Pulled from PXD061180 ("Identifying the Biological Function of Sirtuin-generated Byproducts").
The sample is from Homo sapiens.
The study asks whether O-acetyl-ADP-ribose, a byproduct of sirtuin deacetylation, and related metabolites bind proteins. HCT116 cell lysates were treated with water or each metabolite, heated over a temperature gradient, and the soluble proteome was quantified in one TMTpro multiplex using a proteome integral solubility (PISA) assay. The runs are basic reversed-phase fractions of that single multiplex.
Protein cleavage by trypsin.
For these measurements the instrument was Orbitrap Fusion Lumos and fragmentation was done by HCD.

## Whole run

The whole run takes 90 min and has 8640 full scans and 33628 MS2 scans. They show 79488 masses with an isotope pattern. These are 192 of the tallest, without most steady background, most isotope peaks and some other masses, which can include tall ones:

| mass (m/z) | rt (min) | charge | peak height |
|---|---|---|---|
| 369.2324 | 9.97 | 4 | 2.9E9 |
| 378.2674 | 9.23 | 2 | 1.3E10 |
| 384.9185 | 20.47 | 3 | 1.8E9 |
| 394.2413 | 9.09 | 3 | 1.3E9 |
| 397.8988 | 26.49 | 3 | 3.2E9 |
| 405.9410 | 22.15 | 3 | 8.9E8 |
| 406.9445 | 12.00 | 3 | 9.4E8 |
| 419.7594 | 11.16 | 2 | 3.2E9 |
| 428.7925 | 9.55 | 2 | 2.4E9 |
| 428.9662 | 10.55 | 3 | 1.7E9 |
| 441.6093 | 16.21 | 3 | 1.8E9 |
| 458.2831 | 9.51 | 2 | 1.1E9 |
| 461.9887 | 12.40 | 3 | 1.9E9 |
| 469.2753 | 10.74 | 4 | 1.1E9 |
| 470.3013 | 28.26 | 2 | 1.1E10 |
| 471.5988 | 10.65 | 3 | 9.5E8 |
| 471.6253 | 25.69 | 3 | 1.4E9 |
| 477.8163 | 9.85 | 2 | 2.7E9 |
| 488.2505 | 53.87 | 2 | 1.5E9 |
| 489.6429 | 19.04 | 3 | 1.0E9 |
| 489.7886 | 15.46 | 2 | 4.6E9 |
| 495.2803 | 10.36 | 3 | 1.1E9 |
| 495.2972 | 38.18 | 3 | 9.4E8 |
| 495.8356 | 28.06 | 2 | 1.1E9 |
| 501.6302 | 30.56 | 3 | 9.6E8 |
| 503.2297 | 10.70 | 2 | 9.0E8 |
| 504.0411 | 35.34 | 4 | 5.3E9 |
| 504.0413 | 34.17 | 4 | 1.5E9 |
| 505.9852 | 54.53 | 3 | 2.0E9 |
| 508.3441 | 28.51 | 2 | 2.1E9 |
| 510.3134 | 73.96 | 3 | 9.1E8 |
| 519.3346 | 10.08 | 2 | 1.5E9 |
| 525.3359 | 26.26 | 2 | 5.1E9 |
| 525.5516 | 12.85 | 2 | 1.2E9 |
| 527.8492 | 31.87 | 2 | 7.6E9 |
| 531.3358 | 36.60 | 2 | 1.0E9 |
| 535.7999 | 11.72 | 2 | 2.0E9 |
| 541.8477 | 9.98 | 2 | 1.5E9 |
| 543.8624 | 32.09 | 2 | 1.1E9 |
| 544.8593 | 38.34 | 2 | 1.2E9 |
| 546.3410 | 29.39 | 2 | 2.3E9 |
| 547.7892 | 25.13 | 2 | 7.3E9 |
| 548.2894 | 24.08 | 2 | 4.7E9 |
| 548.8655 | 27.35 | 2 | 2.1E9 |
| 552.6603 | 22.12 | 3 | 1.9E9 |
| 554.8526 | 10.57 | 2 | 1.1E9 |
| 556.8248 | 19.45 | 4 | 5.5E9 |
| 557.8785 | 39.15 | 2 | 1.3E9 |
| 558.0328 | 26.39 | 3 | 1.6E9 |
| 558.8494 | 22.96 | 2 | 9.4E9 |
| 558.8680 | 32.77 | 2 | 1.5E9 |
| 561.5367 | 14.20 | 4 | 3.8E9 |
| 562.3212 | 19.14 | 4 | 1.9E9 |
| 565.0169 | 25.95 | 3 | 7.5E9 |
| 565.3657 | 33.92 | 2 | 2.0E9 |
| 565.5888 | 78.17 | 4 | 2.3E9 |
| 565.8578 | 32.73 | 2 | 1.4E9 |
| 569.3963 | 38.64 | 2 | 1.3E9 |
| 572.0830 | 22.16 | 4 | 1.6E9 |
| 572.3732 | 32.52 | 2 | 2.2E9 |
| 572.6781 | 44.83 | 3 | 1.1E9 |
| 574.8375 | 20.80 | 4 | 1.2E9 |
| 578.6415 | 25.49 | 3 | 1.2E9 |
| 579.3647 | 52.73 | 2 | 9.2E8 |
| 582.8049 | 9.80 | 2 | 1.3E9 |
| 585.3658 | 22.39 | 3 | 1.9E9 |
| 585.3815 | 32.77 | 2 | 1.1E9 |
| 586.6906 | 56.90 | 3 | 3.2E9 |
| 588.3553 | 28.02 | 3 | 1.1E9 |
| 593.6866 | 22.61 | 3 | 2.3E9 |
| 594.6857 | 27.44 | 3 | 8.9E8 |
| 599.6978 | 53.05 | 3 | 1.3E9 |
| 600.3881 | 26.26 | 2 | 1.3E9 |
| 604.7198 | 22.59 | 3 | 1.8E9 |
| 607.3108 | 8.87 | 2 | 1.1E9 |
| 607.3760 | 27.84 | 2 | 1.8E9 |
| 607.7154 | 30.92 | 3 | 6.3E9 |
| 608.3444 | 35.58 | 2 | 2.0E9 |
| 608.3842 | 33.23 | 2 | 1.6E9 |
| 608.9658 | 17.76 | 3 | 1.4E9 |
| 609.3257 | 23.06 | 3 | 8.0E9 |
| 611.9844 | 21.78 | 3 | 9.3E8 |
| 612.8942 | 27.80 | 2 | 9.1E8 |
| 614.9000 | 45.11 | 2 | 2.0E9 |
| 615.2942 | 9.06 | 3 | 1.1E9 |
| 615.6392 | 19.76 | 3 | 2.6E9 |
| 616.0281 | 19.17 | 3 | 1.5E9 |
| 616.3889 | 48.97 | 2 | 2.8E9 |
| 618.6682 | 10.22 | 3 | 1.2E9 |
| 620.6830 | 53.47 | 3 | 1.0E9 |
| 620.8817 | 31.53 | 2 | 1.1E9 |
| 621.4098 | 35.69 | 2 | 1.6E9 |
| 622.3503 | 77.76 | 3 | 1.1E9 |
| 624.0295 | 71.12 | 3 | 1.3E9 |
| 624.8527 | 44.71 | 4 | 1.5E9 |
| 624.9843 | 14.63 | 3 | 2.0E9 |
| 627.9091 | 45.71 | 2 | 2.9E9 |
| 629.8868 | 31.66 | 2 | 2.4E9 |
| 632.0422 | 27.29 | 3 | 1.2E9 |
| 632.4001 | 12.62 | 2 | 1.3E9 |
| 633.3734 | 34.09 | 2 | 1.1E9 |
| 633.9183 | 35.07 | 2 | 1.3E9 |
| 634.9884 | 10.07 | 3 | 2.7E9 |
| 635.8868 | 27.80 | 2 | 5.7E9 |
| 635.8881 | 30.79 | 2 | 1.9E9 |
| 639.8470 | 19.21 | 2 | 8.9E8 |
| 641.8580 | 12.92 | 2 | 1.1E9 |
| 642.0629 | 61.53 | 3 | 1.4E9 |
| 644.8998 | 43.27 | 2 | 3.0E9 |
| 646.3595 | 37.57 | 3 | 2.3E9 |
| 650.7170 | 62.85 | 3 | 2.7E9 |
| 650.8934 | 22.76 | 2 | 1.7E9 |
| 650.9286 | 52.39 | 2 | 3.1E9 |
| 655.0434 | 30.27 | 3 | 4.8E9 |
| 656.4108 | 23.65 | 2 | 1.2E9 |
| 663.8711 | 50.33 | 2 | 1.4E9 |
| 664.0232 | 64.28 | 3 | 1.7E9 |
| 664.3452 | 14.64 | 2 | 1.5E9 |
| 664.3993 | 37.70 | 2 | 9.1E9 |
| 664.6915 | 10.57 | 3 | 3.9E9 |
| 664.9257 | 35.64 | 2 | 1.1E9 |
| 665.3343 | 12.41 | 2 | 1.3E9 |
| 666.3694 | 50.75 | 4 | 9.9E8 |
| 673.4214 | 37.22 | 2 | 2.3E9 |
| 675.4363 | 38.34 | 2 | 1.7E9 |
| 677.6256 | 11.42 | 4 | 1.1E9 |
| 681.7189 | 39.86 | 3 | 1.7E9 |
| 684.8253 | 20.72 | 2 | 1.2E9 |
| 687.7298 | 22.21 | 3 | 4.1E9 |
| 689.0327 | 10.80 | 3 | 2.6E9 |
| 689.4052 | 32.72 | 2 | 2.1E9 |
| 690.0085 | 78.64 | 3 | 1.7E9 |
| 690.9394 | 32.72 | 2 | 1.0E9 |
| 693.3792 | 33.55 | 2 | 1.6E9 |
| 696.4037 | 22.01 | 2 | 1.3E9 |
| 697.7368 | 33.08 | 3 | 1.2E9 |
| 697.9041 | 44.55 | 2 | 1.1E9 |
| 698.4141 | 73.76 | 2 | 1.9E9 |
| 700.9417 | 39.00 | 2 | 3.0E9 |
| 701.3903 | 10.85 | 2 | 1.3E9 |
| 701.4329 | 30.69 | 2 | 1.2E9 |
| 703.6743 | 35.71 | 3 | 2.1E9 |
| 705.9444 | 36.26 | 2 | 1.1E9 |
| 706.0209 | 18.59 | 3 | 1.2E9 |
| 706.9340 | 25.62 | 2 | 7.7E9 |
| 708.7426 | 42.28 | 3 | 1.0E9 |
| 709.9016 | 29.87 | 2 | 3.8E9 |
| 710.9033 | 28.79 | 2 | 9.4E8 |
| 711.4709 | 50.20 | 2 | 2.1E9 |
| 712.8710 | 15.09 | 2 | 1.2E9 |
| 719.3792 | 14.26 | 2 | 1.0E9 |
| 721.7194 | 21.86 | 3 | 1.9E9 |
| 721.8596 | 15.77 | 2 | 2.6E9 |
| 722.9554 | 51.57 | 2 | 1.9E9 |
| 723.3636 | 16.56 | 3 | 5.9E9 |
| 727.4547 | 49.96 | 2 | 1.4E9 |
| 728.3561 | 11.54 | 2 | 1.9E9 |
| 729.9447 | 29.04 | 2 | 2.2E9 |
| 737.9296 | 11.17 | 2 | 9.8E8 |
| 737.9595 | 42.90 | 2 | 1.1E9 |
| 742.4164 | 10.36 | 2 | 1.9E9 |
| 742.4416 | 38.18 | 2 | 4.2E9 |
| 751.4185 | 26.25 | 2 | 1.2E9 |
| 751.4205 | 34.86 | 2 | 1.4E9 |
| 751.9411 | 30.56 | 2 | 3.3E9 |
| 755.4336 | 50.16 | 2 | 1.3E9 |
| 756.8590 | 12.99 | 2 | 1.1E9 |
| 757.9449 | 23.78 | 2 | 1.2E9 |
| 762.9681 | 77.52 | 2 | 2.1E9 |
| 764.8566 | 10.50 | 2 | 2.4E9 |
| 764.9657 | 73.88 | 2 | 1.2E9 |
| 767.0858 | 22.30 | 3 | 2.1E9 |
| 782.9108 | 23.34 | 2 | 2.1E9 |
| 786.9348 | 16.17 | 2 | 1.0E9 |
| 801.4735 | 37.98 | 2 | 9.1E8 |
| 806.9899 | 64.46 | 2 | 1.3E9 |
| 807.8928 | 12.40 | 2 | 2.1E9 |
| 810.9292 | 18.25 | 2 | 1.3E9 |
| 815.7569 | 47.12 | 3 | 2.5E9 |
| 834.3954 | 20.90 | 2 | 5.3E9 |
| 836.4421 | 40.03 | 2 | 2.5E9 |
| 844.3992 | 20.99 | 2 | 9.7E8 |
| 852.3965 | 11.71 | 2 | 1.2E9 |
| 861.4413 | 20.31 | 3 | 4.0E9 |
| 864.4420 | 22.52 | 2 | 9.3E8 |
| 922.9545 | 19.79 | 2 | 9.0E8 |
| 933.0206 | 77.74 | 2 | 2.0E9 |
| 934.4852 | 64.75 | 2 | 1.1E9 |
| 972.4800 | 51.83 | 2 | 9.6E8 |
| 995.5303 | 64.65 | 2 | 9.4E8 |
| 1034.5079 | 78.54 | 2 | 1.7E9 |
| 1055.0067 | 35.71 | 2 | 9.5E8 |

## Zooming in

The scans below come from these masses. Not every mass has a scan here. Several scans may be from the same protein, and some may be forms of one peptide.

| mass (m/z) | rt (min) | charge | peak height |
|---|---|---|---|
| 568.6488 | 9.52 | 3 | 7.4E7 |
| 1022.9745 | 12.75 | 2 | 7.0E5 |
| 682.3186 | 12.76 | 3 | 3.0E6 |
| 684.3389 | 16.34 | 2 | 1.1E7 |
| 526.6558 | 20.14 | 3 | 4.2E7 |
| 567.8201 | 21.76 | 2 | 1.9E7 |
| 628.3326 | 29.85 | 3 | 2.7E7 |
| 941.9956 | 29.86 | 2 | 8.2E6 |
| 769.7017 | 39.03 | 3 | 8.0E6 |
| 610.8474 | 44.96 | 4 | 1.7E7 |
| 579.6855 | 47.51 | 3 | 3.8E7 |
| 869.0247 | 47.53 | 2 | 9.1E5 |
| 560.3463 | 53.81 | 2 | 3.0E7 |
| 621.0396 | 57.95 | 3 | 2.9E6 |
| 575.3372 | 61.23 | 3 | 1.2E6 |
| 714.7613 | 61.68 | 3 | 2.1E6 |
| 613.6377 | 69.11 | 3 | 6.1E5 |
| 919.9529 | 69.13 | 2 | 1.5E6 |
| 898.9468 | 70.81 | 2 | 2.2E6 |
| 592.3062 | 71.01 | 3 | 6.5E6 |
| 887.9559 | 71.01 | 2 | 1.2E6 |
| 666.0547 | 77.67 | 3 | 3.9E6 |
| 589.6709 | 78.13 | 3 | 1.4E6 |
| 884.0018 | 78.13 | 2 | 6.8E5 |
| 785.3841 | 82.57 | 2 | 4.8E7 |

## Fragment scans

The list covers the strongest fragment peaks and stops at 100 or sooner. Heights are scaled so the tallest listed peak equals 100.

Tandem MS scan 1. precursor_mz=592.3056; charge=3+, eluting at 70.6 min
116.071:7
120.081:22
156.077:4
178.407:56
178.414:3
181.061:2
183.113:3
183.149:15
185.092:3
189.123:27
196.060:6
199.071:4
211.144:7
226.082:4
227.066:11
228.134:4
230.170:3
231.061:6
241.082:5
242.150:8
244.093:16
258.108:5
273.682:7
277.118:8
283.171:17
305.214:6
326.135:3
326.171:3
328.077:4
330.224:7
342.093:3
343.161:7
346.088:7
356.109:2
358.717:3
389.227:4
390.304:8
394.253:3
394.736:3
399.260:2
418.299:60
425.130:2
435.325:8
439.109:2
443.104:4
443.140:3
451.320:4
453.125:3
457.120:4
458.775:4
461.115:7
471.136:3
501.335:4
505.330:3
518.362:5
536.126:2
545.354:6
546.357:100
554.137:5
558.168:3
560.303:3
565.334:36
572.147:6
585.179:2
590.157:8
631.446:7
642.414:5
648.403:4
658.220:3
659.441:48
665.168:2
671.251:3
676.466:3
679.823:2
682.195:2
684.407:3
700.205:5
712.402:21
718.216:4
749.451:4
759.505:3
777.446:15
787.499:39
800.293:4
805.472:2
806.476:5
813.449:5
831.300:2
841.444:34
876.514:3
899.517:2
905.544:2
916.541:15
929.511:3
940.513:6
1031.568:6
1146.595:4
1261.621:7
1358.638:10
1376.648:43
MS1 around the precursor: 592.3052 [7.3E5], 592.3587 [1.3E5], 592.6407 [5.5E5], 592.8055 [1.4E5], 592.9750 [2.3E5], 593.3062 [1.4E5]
Ion assignments: 189.123 y2; 399.260 y4; 418.299 b1; 546.357 b2; 659.441 b3; 787.499 b4; 916.541 b5; 1031.568 b6; 1146.595 b7; 1261.621 b8; 1376.648 b9; 642.414 b3-NH3; 899.517 b5-NH3; 1358.638 b9-H2O; 390.304 a1; 518.362 a2; 631.446 a3; 759.505 a4; 183.149 int(PL-CO); 211.144 int(PL); 231.061 int(DD); 242.150 int(QL); 258.108 int(QE); 326.171 int(DPL); 346.088 int(DDD); 443.140 int(DDDP); 461.115 int(DDDD); 305.214 tag ion
ID: [TMTpro]-LQLQEDDDDPLIG (prob. 99%)
From: Bis(5'-adenosyl)-triphosphatase ENPP4 (ENPP4, Q9Y6X5)

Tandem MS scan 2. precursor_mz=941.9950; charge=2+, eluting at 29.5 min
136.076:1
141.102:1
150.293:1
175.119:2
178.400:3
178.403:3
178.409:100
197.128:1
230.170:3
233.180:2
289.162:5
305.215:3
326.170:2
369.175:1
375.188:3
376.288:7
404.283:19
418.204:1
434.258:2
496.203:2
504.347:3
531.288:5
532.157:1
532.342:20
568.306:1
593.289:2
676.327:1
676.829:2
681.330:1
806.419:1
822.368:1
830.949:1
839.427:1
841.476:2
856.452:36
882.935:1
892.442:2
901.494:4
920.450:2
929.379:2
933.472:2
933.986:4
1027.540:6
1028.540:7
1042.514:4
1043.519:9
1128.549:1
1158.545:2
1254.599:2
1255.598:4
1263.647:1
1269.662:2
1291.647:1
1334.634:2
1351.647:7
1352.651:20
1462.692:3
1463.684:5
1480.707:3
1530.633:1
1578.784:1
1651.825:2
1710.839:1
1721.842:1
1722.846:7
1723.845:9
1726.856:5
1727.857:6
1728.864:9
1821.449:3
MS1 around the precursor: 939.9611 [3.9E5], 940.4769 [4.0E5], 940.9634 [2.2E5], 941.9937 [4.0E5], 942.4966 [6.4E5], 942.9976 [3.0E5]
Ion assignments: 175.119 y1; 289.162 y2; 418.204 y3; 531.288 y4; 856.452 y7; 1042.514 y9; 1254.599 y11; 1351.647 y12; 676.327 y12²⁺; 404.283 b1; 532.342 b2; 841.476 b5; 1027.540 b7; 839.427 y7-NH3; 1462.692 y13-NH3; 376.288 a1; 504.347 a2; 326.170 int(PVE); 496.203 int(PPDAD); 305.215 tag ion; 1028.540 b7 iso1
ID: [TMTpro]-VQPPDADPVEIENR (prob. 99%)
From: DNA-directed RNA polymerase III subunit RPC6 (POLR3F, Q9H1D9)

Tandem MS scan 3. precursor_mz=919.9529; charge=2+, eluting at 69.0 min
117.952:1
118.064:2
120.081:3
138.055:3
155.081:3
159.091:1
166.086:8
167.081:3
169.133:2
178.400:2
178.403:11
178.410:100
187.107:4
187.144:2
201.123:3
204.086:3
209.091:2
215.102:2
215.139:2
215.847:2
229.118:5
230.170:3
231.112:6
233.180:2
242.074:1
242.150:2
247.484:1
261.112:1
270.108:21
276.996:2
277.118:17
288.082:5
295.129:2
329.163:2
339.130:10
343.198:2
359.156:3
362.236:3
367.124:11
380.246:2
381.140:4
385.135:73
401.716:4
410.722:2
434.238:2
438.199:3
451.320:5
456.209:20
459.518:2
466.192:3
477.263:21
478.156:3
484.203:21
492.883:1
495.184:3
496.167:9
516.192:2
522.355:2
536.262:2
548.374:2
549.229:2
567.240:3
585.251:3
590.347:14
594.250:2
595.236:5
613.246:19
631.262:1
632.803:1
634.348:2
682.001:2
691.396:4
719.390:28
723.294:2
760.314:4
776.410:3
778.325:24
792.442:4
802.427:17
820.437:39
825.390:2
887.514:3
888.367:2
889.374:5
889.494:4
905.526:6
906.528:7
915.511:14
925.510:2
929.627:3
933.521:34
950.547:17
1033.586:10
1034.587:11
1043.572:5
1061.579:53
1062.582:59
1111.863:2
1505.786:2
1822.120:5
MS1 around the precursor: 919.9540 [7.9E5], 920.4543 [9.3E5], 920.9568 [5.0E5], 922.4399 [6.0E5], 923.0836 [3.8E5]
Ion assignments: 166.086 y1; 295.129 y2; 778.325 y7; 362.236 b1; 477.263 b2; 590.347 b3; 719.390 b4; 820.437 b5; 933.521 b6; 1061.579 b7; 277.118 y2-H2O; 760.314 y7-H2O; 888.367 y8-H2O; 802.427 b5-H2O; 915.511 b6-H2O; 1043.572 b7-H2O; 691.396 a4; 792.442 a5; 905.526 a6; 1033.586 a7; 270.108 int(PGD); 288.082 int(GDD); 343.198 int(TLQ); 385.135 int(PGDD); 484.203 int(PGDDV); 613.246 int(PGDDVE); 120.081 F immonium; 1034.587 a7 iso1; 1062.582 b7 iso1
ID: [TMTpro]-GDLETLQPGDDVEF (prob. 99%)
From: Cold shock domain-containing protein E1 (CSDE1, O75534)

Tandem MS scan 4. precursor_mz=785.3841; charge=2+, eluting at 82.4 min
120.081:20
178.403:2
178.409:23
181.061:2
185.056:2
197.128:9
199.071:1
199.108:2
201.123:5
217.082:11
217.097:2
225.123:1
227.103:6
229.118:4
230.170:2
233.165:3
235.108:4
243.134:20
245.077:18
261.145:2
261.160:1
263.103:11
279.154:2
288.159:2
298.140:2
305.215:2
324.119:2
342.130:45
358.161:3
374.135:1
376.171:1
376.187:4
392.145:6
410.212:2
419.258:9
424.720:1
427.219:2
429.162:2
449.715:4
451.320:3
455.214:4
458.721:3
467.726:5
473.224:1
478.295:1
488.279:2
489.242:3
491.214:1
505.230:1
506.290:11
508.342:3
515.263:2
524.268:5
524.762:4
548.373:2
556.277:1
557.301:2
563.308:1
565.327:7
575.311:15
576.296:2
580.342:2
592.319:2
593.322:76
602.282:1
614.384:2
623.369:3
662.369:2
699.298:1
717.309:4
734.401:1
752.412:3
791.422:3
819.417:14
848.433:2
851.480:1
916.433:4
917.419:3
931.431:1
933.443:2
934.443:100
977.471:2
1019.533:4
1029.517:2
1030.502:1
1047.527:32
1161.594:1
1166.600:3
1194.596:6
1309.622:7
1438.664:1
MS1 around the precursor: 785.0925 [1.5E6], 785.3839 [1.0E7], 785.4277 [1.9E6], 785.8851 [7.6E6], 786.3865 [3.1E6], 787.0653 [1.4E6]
Ion assignments: 261.145 y2; 376.171 y3; 419.258 b1; 506.290 b2; 593.322 b3; 819.417 b5; 934.443 b6; 1047.527 b7; 1194.596 b8; 1309.622 b9; 1438.664 b10; 243.134 y2-H2O; 358.161 y3-H2O; 505.230 y4-H2O; 488.279 b2-H2O; 575.311 b3-H2O; 576.296 b3-NH3; 916.433 b6-H2O; 917.419 b6-NH3; 1029.517 b7-H2O; 1030.502 b7-NH3; 478.295 a2; 565.327 a3; 791.422 a5; 1019.533 a7; 1166.600 a8; 199.108 int(PE-CO); 201.123 int(DL-CO); 217.082 int(ED-CO); 227.103 int(PE); 229.118 int(DL); 233.165 int(LF-CO); 235.108 int(FD-CO); 245.077 int(ED); 261.160 int(LF); 263.103 int(FD); 324.119 int(PED-H2O); 342.130 int(PED); 374.135 int(FDE-H2O); 376.187 int(DLF); 392.145 int(FDE); 429.162 int(SPED); 455.214 int(PEDL); 491.214 int(DLFD); 602.282 int(PEDLF); 717.309 int(PEDLFD); 120.081 F immonium; 305.215 tag ion
ID: [TMTpro]-NSSPEDLFDEI (prob. 99%)
From: DNA repair protein XRCC4 (XRCC4, Q13426)

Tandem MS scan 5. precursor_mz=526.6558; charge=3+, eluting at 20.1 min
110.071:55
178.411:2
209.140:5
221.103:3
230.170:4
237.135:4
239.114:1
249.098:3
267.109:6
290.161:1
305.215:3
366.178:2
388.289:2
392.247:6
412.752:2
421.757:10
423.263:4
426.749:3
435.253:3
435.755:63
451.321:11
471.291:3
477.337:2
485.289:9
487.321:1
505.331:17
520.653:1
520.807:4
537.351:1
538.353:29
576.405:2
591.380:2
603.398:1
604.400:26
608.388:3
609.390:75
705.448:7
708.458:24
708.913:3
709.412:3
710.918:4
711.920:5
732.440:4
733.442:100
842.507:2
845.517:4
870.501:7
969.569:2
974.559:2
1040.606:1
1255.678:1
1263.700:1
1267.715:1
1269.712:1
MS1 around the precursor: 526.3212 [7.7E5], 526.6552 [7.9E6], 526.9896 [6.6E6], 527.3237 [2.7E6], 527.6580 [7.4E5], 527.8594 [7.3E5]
Ion assignments: 451.321 y1; 538.353 y2; 609.390 y3; 708.458 y4; 845.517 y5; 423.263 y5²⁺; 974.559 y6; 392.247 b1; 505.331 b2; 604.400 b3; 733.442 b4; 870.501 b5; 435.755 b5²⁺; 969.569 b6; 485.289 b6²⁺; 1040.606 b7; 520.807 b7²⁺; 591.380 y3-H2O; 487.321 b2-H2O; 426.749 b5-H2O²⁺; 477.337 a2; 576.405 a3; 705.448 a4; 842.507 a5; 520.653 parent-H2O³⁺; 209.140 int(HV-CO); 237.135 int(HV); 239.114 int(EH-CO); 249.098 int(EH-H2O); 267.109 int(EH); 366.178 int(VEH); 110.071 H immonium; 305.215 tag ion
ID: [TMTpro]-SIVEHVASK[TMTpro] (prob. 99%)
From: Phosphoserine phosphatase (PSPH, P78330)

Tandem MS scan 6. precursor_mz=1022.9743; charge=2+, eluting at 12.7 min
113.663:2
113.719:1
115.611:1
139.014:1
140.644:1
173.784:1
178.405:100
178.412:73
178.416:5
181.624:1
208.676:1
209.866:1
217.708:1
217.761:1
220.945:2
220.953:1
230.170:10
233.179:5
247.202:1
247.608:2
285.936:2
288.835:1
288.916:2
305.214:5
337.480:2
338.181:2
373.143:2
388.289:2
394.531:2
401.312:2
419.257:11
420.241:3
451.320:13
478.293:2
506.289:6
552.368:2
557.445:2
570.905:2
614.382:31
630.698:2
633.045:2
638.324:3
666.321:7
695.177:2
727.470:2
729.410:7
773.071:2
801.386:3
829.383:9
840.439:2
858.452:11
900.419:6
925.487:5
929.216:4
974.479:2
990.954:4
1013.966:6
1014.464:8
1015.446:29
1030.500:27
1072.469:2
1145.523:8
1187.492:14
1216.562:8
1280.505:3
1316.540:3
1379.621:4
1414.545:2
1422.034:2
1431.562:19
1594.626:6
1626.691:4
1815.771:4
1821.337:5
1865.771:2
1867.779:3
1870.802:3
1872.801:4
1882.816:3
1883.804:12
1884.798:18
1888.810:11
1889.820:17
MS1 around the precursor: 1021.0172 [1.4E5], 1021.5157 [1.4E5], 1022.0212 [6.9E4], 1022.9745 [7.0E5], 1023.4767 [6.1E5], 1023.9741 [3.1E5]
Ion assignments: 451.320 y1; 614.382 y2; 729.410 y3; 858.452 y4; 1030.500 y6; 1145.523 y7; 1216.562 y8; 1379.621 y9; 1626.691 y11; 419.257 b1; 506.289 b2; 666.321 b3; 829.383 b4; 900.419 b5; 1015.446 b6; 1072.469 b7; 1187.492 b8; 1316.540 b9; 1431.562 b10; 1594.626 b11; 840.439 y4-H2O; 1414.545 b10-NH3; 478.293 a2; 638.324 a3; 801.386 a4; 1013.966 parent-H2O²⁺; 1014.464 parent-NH3²⁺; 305.214 tag ion
ID: [TMTpro]-NSC[Carbamidomethyl]YADGDEDYK[TMTpro] (prob. 99%)
From: A-kinase anchor protein 11 (AKAP11, Q9UKA4)

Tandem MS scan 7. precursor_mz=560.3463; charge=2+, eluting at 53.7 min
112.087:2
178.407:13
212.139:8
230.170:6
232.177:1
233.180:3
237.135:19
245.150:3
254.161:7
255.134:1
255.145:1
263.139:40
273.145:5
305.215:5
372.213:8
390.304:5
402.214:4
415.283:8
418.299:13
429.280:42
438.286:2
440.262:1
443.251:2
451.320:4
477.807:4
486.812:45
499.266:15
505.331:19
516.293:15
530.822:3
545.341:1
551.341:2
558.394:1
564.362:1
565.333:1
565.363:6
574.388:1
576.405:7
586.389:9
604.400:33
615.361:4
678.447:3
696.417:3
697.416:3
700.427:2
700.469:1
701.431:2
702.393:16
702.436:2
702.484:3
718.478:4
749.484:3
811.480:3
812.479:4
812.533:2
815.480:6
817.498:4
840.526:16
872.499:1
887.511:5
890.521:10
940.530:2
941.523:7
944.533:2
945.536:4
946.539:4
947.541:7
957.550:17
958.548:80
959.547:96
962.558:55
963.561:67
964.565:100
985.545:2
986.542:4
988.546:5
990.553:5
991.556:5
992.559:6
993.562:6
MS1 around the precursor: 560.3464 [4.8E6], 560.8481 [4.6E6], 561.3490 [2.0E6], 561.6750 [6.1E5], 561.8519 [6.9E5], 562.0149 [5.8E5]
Ion assignments: 263.139 y2; 516.293 y4; 615.361 y5; 702.393 y6; 418.299 b1; 505.331 b2; 604.400 b3; 429.280 b5²⁺; 477.807 b6²⁺; 402.214 y3-NH3; 499.266 y4-NH3; 586.389 b3-H2O; 840.526 b5-NH3; 390.304 a1; 576.405 a3; 551.341 parent-H2O²⁺; 440.262 int(SVPR); 112.087 R-NH3 immonium; 305.215 tag ion
ID: [TMTpro]-LSVPRPF (prob. 95%)
From: Bis(5'-adenosyl)-triphosphatase ENPP4 (ENPP4, Q9Y6X5)

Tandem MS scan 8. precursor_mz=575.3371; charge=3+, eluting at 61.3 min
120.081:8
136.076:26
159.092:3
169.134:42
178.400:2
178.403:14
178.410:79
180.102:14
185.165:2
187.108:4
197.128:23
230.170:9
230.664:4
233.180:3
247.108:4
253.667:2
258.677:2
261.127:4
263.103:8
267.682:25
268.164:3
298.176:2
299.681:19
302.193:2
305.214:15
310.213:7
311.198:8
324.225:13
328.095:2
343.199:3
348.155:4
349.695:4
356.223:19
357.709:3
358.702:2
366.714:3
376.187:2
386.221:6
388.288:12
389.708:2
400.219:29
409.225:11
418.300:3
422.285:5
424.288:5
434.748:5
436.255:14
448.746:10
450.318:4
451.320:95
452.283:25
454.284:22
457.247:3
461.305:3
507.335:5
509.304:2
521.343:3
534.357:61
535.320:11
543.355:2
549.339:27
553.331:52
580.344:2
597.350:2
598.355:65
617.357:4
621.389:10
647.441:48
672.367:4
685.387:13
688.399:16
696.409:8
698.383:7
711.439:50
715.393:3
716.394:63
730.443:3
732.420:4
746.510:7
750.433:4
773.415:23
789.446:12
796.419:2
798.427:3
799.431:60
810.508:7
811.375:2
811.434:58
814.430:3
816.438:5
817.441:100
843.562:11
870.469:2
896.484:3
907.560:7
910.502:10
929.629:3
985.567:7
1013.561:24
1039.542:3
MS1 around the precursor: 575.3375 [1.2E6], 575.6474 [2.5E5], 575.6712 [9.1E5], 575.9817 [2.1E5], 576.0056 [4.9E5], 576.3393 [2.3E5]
Ion assignments: 451.320 y1; 598.355 y2; 299.681 y2²⁺; 711.439 y3; 356.223 y3²⁺; 810.508 y4; 907.560 y5; 454.284 y5²⁺; 452.283 b1; 553.331 b2; 716.394 b3; 817.441 b4; 1013.561 b6; 534.357 y2-CH4SO; 580.344 y2-H2O; 267.682 y2-CH4SO²⁺; 647.441 y3-CH4SO; 324.225 y3-CH4SO²⁺; 746.510 y4-CH4SO; 843.562 y5-CH4SO; 422.285 y5-CH4SO²⁺; 535.320 b2-H2O; 698.383 b3-H2O; 799.431 b4-H2O; 896.484 b5-H2O; 424.288 a1; 688.399 a3; 789.446 a4; 985.567 a6; 169.134 int(PV-CO); 197.128 int(PV); 261.127 int(LM[Oxidation]); 298.176 int(TPV); 310.213 int(PVL); 457.247 int(PVLM[Oxidation]); 120.081 F immonium; 136.076 Y immonium; 305.214 tag ion
ID: [TMTpro]-FTYTPVLM[Oxidation]K[TMTpro] (prob. 99%)
From: Nuclear factor of activated T-cells, cytoplasmic 3 (NFATC3, Q12968)

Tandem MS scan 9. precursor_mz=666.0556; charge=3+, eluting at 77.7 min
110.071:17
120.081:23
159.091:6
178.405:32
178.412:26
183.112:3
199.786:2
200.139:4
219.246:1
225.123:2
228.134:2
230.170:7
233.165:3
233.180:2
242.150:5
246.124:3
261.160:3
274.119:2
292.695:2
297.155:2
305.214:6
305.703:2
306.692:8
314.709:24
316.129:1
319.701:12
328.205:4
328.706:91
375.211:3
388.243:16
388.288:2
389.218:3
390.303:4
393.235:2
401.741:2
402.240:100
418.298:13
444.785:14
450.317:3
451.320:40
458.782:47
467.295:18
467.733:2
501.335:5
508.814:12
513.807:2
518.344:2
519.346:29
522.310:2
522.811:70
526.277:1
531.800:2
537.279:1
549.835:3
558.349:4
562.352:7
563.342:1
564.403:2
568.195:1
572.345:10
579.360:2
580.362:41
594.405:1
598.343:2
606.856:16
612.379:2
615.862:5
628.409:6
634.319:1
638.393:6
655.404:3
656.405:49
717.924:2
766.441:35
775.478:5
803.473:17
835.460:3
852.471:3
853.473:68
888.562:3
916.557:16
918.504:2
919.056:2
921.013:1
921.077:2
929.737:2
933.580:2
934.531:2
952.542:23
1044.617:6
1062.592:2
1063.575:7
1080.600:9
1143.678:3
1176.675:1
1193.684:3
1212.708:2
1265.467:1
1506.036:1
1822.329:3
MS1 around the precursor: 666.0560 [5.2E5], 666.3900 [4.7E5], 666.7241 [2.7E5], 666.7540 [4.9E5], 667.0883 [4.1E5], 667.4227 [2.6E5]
Ion assignments: 451.320 y1; 580.362 y2; 766.441 y3; 853.473 y4; 952.542 y5; 1080.600 y6; 1193.684 y7; 418.298 b1; 519.346 b2; 656.405 b3; 328.706 b3²⁺; 803.473 b4; 402.240 b4²⁺; 916.557 b5; 458.782 b5²⁺; 1044.617 b6; 522.811 b6²⁺; 1143.678 b7; 572.345 b7²⁺; 615.862 b8²⁺; 562.352 y2-H2O; 375.211 y3-NH3²⁺; 835.460 y4-H2O; 934.531 y5-H2O; 1062.592 y6-H2O; 1063.575 y6-NH3; 531.800 y6-H2O²⁺; 501.335 b2-H2O; 638.393 b3-H2O; 319.701 b3-H2O²⁺; 393.235 b4-H2O²⁺; 513.807 b6-H2O²⁺; 1212.708 b8-H2O; 606.856 b8-H2O²⁺; 390.303 a1; 628.409 a3; 775.478 a4; 888.562 a5; 200.139 int(QV-CO); 228.134 int(QV); 233.165 int(FL-CO); 242.150 int(LQ); 246.124 int(SW-CO); 261.160 int(FL); 274.119 int(SW); 316.129 int(WE); 389.218 int(FLQ); 526.277 int(HFLQ); 110.071 H immonium; 120.081 F immonium; 159.091 W immonium; 305.214 tag ion
ID: [TMTpro]-ITHFLQVSWEK[TMTpro] (prob. 99%)
From: DNA repair protein XRCC4 (XRCC4, Q13426)

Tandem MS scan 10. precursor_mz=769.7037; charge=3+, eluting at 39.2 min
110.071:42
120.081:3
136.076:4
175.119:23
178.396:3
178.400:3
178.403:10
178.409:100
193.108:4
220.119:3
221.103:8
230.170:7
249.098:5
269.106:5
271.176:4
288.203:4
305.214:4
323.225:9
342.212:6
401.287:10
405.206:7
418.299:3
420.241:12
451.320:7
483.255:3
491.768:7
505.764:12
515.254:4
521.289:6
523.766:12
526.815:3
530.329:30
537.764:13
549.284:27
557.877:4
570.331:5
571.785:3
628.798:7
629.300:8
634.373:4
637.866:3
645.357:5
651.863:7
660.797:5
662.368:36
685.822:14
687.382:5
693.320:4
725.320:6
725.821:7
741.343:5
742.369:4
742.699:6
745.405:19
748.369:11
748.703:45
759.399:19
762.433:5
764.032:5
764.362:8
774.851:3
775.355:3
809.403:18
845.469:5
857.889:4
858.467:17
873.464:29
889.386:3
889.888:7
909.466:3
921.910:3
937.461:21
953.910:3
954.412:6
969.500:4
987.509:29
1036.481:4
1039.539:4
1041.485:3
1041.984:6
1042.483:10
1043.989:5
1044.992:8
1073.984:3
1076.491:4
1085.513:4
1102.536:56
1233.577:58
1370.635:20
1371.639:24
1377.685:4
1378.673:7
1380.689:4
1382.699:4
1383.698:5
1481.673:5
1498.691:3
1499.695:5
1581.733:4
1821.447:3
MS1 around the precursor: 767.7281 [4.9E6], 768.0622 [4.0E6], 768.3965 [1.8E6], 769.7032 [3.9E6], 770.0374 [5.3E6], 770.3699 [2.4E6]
Ion assignments: 175.119 y1; 288.203 y2; 401.287 y3; 530.329 y4; 645.357 y5; 759.399 y6; 858.467 y7; 987.509 y8; 1102.536 y9; 1233.577 y10; 1370.635 y11; 685.822 y11²⁺; 1498.691 y12; 420.241 b1; 549.284 b2; 662.368 b3; 809.403 b4; 937.461 b5; 537.764 b6²⁺; 660.797 b8²⁺; 725.320 b9²⁺; 774.851 b10²⁺; 889.386 b12²⁺; 953.910 b13²⁺; 271.176 y2-NH3; 742.369 y6-NH3; 969.500 y8-H2O; 1085.513 y9-NH3; 1481.673 y12-NH3; 741.343 y12-NH3²⁺; 1581.733 y13-CH4SO; 745.405 b4-CH4SO; 873.464 b5-CH4SO; 521.289 a2; 634.373 a3; 909.466 a5; 748.369 parent-CH4SO³⁺; 764.032 parent-NH3³⁺; 269.106 int(HM); 110.071 H immonium; 305.214 tag ion; 725.821 b9²⁺ iso1; 764.362 parent-NH3³⁺ iso1; 775.355 b10²⁺ iso1; 954.412 b13²⁺ iso1; 1371.639 y11 iso1; 1499.695 y12 iso1
ID: [TMTpro]-DELM[Oxidation]QHMDEVNDELIR (prob. 99%)
From: Epidermal growth factor receptor kinase substrate 8-like protein 2 (EPS8L2, Q9H6S3)

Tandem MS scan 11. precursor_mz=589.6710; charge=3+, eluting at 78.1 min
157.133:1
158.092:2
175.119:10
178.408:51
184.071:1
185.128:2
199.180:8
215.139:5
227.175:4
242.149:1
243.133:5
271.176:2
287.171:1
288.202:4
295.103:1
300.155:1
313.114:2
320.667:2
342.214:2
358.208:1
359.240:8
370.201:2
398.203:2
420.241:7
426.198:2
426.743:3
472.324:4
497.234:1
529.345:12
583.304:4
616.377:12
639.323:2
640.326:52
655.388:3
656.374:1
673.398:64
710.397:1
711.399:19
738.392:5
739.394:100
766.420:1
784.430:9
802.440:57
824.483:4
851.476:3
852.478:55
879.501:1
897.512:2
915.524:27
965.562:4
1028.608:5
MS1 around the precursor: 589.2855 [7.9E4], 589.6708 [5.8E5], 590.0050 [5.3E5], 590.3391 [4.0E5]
Ion assignments: 175.119 y1; 288.202 y2; 359.240 y3; 472.324 y4; 529.345 y5; 616.377 y6; 673.398 y7; 802.440 y8; 915.524 y9; 1028.608 y10; 420.241 b1; 583.304 b2; 640.326 b3; 739.394 b4; 852.478 b5; 965.562 b6; 158.092 y1-NH3; 271.176 y2-NH3; 342.214 y3-NH3; 655.388 y7-H2O; 656.374 y7-NH3; 784.430 y8-H2O; 897.512 y9-H2O; 711.399 a4; 824.483 a5; 157.133 int(LA-CO); 185.128 int(LA); 199.180 int(LL-CO); 215.139 int(LE-CO); 227.175 int(LL); 242.149 int(GLA); 243.133 int(LE); 300.155 int(LEG)
ID: [TMTpro]-DYGVLLEGSGLALR (prob. 99%)
From: Thioredoxin-dependent peroxide reductase, mitochondrial (PRDX3, P30048)

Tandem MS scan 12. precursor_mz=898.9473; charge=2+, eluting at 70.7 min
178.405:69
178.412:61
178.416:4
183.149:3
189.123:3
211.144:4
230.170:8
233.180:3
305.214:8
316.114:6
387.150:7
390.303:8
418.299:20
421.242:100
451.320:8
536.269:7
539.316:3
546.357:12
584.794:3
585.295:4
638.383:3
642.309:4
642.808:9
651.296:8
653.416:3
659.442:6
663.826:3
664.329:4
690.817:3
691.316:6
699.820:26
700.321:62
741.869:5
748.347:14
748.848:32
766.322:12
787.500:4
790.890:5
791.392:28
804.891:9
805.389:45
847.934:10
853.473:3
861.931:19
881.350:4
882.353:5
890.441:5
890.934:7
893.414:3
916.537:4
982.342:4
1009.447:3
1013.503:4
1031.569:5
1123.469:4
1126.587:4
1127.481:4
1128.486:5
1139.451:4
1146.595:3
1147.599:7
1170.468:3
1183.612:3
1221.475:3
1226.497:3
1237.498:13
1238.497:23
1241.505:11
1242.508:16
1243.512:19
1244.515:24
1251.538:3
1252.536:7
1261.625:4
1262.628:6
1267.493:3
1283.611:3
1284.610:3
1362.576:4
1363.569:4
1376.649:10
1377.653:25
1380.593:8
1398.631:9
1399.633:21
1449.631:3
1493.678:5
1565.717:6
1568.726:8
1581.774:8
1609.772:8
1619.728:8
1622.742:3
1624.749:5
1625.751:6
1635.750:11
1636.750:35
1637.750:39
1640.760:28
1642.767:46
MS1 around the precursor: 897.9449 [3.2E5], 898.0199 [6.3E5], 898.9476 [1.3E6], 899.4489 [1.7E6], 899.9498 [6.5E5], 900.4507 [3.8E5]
Ion assignments: 189.123 y2; 536.269 y5; 651.296 y6; 766.322 y7; 881.350 y8; 1251.538 y11; 418.299 b1; 546.357 b2; 659.442 b3; 787.500 b4; 916.537 b5; 1031.569 b6; 1146.595 b7; 1261.625 b8; 1398.631 b9; 1362.576 y12-NH3; 390.303 a1; 890.441 parent-NH3²⁺; 305.214 tag ion; 882.353 y8 iso1; 1262.628 b8 iso1; 1363.569 y12-NH3 iso1
ID: [TMTpro]-LQLQEDDDDPLIG and a sodium ion in place of a proton (+21.982 Da), position not fixed by the fragments (prob. 40%)
From: Bis(5'-adenosyl)-triphosphatase ENPP4 (ENPP4, Q9Y6X5), if the peptide is right

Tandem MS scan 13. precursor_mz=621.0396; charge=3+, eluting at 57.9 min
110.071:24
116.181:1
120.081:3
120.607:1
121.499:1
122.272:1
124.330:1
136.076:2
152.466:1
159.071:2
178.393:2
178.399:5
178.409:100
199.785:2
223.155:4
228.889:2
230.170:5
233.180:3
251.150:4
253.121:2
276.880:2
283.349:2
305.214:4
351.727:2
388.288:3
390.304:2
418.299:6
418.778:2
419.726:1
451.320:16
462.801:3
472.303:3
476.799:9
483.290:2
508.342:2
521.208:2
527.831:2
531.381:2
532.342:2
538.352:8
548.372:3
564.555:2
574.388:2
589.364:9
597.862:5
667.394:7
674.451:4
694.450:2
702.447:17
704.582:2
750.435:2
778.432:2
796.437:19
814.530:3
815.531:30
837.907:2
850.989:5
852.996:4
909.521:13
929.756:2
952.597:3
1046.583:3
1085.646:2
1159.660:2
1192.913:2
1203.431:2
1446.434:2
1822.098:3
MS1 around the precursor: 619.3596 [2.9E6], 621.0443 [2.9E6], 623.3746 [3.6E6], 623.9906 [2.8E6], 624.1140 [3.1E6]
Ion assignments: 451.320 y1; 538.352 y2; 667.394 y3; 796.437 y4; 909.521 y5; 1046.583 y6; 1159.660 y7; 418.299 b1; 532.342 b2; 589.364 b3; 702.447 b4; 815.531 b5; 952.597 b6; 476.799 b6²⁺; 597.862 b8²⁺; 778.432 y4-H2O; 390.304 a1; 674.451 a4; 223.155 int(LH-CO); 251.150 int(LH); 110.071 H immonium; 305.214 tag ion
ID: [TMTpro]-LNGILHIEESK[TMTpro] (prob. 99%)
From: Fanconi anemia group J protein (BRIP1, Q9BX63)

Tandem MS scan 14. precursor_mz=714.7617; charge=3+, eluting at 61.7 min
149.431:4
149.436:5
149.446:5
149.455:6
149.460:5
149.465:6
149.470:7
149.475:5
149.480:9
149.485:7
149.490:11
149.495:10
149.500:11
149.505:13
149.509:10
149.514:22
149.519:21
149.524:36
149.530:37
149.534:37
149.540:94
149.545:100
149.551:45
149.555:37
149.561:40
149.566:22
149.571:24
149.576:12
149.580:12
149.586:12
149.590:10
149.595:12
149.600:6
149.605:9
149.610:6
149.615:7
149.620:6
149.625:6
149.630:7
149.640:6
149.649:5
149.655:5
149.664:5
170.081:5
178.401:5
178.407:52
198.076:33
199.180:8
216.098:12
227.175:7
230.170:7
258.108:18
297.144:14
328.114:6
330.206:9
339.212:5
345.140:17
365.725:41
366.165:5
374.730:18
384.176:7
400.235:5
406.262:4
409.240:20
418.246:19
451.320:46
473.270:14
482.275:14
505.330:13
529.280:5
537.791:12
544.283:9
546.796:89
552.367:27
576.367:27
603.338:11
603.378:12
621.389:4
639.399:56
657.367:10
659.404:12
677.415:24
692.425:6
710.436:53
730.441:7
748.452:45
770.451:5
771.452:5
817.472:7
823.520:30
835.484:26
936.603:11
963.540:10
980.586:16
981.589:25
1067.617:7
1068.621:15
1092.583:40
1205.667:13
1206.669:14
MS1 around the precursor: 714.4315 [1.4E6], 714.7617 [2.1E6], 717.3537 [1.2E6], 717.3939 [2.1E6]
Ion assignments: 451.320 y1; 552.367 y2; 639.399 y3; 710.436 y4; 823.520 y5; 936.603 y6; 406.262 b1; 505.330 b2; 576.367 b3; 677.415 b4; 748.452 b5; 835.484 b6; 963.540 b7; 1092.583 b8; 1205.667 b9; 621.389 y3-H2O; 692.425 y4-H2O; 659.404 b4-H2O; 730.441 b5-H2O; 817.472 b6-H2O; 345.140 int(SQE); 1206.669 b9 iso1
ID: [TMTpro]-TVATASQEIIIASTK[TMTpro] with an M+1 precursor (prob. 99%)
From: Nuclear factor of activated T-cells, cytoplasmic 3 (NFATC3, Q12968)

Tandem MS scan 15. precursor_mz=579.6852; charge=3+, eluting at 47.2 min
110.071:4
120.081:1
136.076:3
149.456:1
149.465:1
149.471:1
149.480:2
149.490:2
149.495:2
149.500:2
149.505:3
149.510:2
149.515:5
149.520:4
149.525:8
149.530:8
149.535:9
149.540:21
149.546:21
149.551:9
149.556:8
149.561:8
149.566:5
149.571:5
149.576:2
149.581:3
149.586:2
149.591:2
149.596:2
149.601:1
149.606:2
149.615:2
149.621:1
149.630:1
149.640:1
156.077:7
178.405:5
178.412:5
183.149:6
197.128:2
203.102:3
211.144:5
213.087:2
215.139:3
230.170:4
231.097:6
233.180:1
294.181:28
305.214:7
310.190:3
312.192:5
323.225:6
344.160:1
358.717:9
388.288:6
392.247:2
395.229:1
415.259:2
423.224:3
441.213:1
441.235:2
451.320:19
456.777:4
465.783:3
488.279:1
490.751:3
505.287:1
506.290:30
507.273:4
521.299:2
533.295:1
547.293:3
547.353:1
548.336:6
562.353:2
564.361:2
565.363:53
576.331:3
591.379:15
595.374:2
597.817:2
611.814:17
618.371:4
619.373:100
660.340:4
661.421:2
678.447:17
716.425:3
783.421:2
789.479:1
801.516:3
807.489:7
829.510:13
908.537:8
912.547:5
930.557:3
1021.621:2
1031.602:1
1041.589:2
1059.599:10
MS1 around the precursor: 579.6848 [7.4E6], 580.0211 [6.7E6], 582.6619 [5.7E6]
Ion assignments: 451.320 y1; 565.363 y2; 678.447 y3; 807.489 y4; 908.537 y5; 1021.621 y6; 392.247 b1; 506.290 b2; 619.373 b3; 716.425 b4; 829.510 b5; 930.557 b6; 1059.599 b7; 547.353 y2-H2O; 548.336 y2-NH3; 661.421 y3-NH3; 789.479 y4-H2O; 488.279 b2-H2O; 912.547 b6-H2O; 1041.589 b7-H2O; 591.379 a3; 801.516 a5; 1031.602 a7; 183.149 int(LP-CO); 197.128 int(LT-H2O); 203.102 int(TE-CO); 211.144 int(LP); 213.087 int(TE-H2O); 215.139 int(LT); 231.097 int(TE); 294.181 int(PLT-H2O); 312.192 int(PLT); 441.235 int(PLTE); 305.214 tag ion
ID: [TMTpro]-SNLPLTEINK[TMTpro] (prob. 99%)
From: DNA-directed RNA polymerase III subunit RPC6 (POLR3F, Q9H1D9)

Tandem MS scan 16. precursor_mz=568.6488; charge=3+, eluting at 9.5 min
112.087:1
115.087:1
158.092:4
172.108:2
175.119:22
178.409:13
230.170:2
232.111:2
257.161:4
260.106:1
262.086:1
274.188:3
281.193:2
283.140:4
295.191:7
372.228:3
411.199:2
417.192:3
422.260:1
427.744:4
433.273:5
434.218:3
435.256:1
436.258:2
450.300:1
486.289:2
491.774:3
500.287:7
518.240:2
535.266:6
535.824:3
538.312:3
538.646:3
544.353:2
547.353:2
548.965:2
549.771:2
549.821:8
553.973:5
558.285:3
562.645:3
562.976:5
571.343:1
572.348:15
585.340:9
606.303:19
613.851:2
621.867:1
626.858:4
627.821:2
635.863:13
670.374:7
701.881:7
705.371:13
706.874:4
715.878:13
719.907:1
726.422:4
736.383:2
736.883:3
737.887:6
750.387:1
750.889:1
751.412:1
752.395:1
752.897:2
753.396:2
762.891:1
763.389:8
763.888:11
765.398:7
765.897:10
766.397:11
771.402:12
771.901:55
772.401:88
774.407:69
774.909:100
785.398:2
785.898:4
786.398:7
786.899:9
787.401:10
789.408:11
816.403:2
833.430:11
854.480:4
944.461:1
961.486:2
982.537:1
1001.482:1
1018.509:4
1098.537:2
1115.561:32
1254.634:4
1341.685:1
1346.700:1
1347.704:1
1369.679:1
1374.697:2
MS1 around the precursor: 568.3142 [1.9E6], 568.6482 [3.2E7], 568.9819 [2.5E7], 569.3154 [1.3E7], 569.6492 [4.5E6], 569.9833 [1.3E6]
Ion assignments: 175.119 y1; 274.188 y2; 434.218 y3; 535.266 y4; 606.303 y5; 705.371 y6; 833.430 y7; 961.486 y8; 1018.509 y9; 1115.561 y10; 558.285 y10²⁺; 433.273 b1; 295.191 b2²⁺; 372.228 b4²⁺; 436.258 b5²⁺; 500.287 b6²⁺; 549.821 b7²⁺; 585.340 b8²⁺; 635.863 b9²⁺; 715.878 b10²⁺; 158.092 y1-NH3; 257.161 y2-NH3; 417.192 y3-NH3; 518.240 y4-NH3; 816.403 y7-NH3; 944.461 y8-NH3; 1001.482 y9-NH3; 1098.537 y10-NH3; 549.771 y10-NH3²⁺; 1254.634 y11-NH3; 627.821 y11-NH3²⁺; 572.348 b2-NH3; 726.422 b4-NH3; 854.480 b5-NH3; 427.744 b5-NH3²⁺; 982.537 b6-NH3; 491.774 b6-NH3²⁺; 626.858 b9-H2O²⁺; 706.874 b10-H2O²⁺; 562.645 parent-H2O³⁺; 562.976 parent-NH3³⁺; 283.140 int(PGQ); 411.199 int(PGQQ); 112.087 R-NH3 immonium
ID: [TMTpro]-QRPGQQVATC[Carbamidomethyl]VR (prob. 99%)
From: Cold shock domain-containing protein E1 (CSDE1, O75534)

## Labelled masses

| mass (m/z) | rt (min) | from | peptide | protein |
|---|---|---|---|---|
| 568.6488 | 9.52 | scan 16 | [TMTpro]-QRPGQQVATC[Carbamidomethyl]VR | CSDE1 |
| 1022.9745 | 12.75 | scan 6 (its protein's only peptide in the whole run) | [TMTpro]-NSC[Carbamidomethyl]YADGDEDYK[TMTpro] | AKAP11 (rests on one peptide) |
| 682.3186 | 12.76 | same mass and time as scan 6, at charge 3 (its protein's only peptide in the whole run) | [TMTpro]-NSC[Carbamidomethyl]YADGDEDYK[TMTpro] | AKAP11 (rests on one peptide) |
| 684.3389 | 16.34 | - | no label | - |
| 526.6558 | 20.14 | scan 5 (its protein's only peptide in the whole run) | [TMTpro]-SIVEHVASK[TMTpro] | PSPH (rests on one peptide) |
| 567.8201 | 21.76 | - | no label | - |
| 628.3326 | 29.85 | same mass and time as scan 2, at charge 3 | [TMTpro]-VQPPDADPVEIENR | POLR3F |
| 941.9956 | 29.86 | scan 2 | [TMTpro]-VQPPDADPVEIENR | POLR3F |
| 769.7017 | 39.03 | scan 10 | [TMTpro]-DELM[Oxidation]QHMDEVNDELIR | EPS8L2 |
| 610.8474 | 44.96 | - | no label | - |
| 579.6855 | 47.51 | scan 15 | [TMTpro]-SNLPLTEINK[TMTpro] | POLR3F |
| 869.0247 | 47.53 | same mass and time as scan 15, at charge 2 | [TMTpro]-SNLPLTEINK[TMTpro] | POLR3F |
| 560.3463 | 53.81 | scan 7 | [TMTpro]-LSVPRPF | ENPP4 |
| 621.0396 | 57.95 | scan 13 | [TMTpro]-LNGILHIEESK[TMTpro] | BRIP1 |
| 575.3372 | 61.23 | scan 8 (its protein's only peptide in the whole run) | [TMTpro]-FTYTPVLM[Oxidation]K[TMTpro] | NFATC3 (rests on one peptide) |
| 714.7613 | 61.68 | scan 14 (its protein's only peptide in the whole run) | [TMTpro]-TVATASQEIIIASTK[TMTpro] with an M+1 precursor | NFATC3 (rests on one peptide) |
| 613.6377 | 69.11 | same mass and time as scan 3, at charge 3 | [TMTpro]-GDLETLQPGDDVEF | CSDE1 |
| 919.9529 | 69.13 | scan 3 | [TMTpro]-GDLETLQPGDDVEF | CSDE1 |
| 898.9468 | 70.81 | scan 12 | [TMTpro]-LQLQEDDDDPLIG plus a sodium ion in place of a proton (+21.982 Da), site not determined (only a guess) | ENPP4, if the peptide is right |
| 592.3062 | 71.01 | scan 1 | [TMTpro]-LQLQEDDDDPLIG | ENPP4 |
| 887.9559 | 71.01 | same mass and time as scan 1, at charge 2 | [TMTpro]-LQLQEDDDDPLIG | ENPP4 |
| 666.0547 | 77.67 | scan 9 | [TMTpro]-ITHFLQVSWEK[TMTpro] | XRCC4 |
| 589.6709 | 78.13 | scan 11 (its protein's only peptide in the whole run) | [TMTpro]-DYGVLLEGSGLALR | PRDX3 (rests on one peptide) |
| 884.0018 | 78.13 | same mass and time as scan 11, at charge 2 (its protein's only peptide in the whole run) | [TMTpro]-DYGVLLEGSGLALR | PRDX3 (rests on one peptide) |
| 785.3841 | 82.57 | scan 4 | [TMTpro]-NSSPEDLFDEI | XRCC4 |

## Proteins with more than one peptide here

- Scans 1 and 7: 2 peptides of Bis(5'-adenosyl)-triphosphatase ENPP4 (ENPP4, Q9Y6X5). These scans cover residues 432-438 and 441-453 of its 453 residues. Scan 12 may belong here too.
- Scans 2 and 15: 2 peptides of DNA-directed RNA polymerase III subunit RPC6 (POLR3F, Q9H1D9). These scans cover residues 8-21 and 116-125 of its 316 residues.
- Scans 3 and 16: 2 peptides of Cold shock domain-containing protein E1 (CSDE1, O75534). These scans cover residues 218-231 and 497-508 of its 798 residues.
- Scans 4 and 9: 2 peptides of DNA repair protein XRCC4 (XRCC4, Q13426). These scans cover residues 16-26 and 326-336 of its 336 residues.
- Scans 8 and 14: 2 peptides of Nuclear factor of activated T-cells, cytoplasmic 3 (NFATC3, Q12968). These scans cover residues 505-519 and 695-703 of its 1075 residues.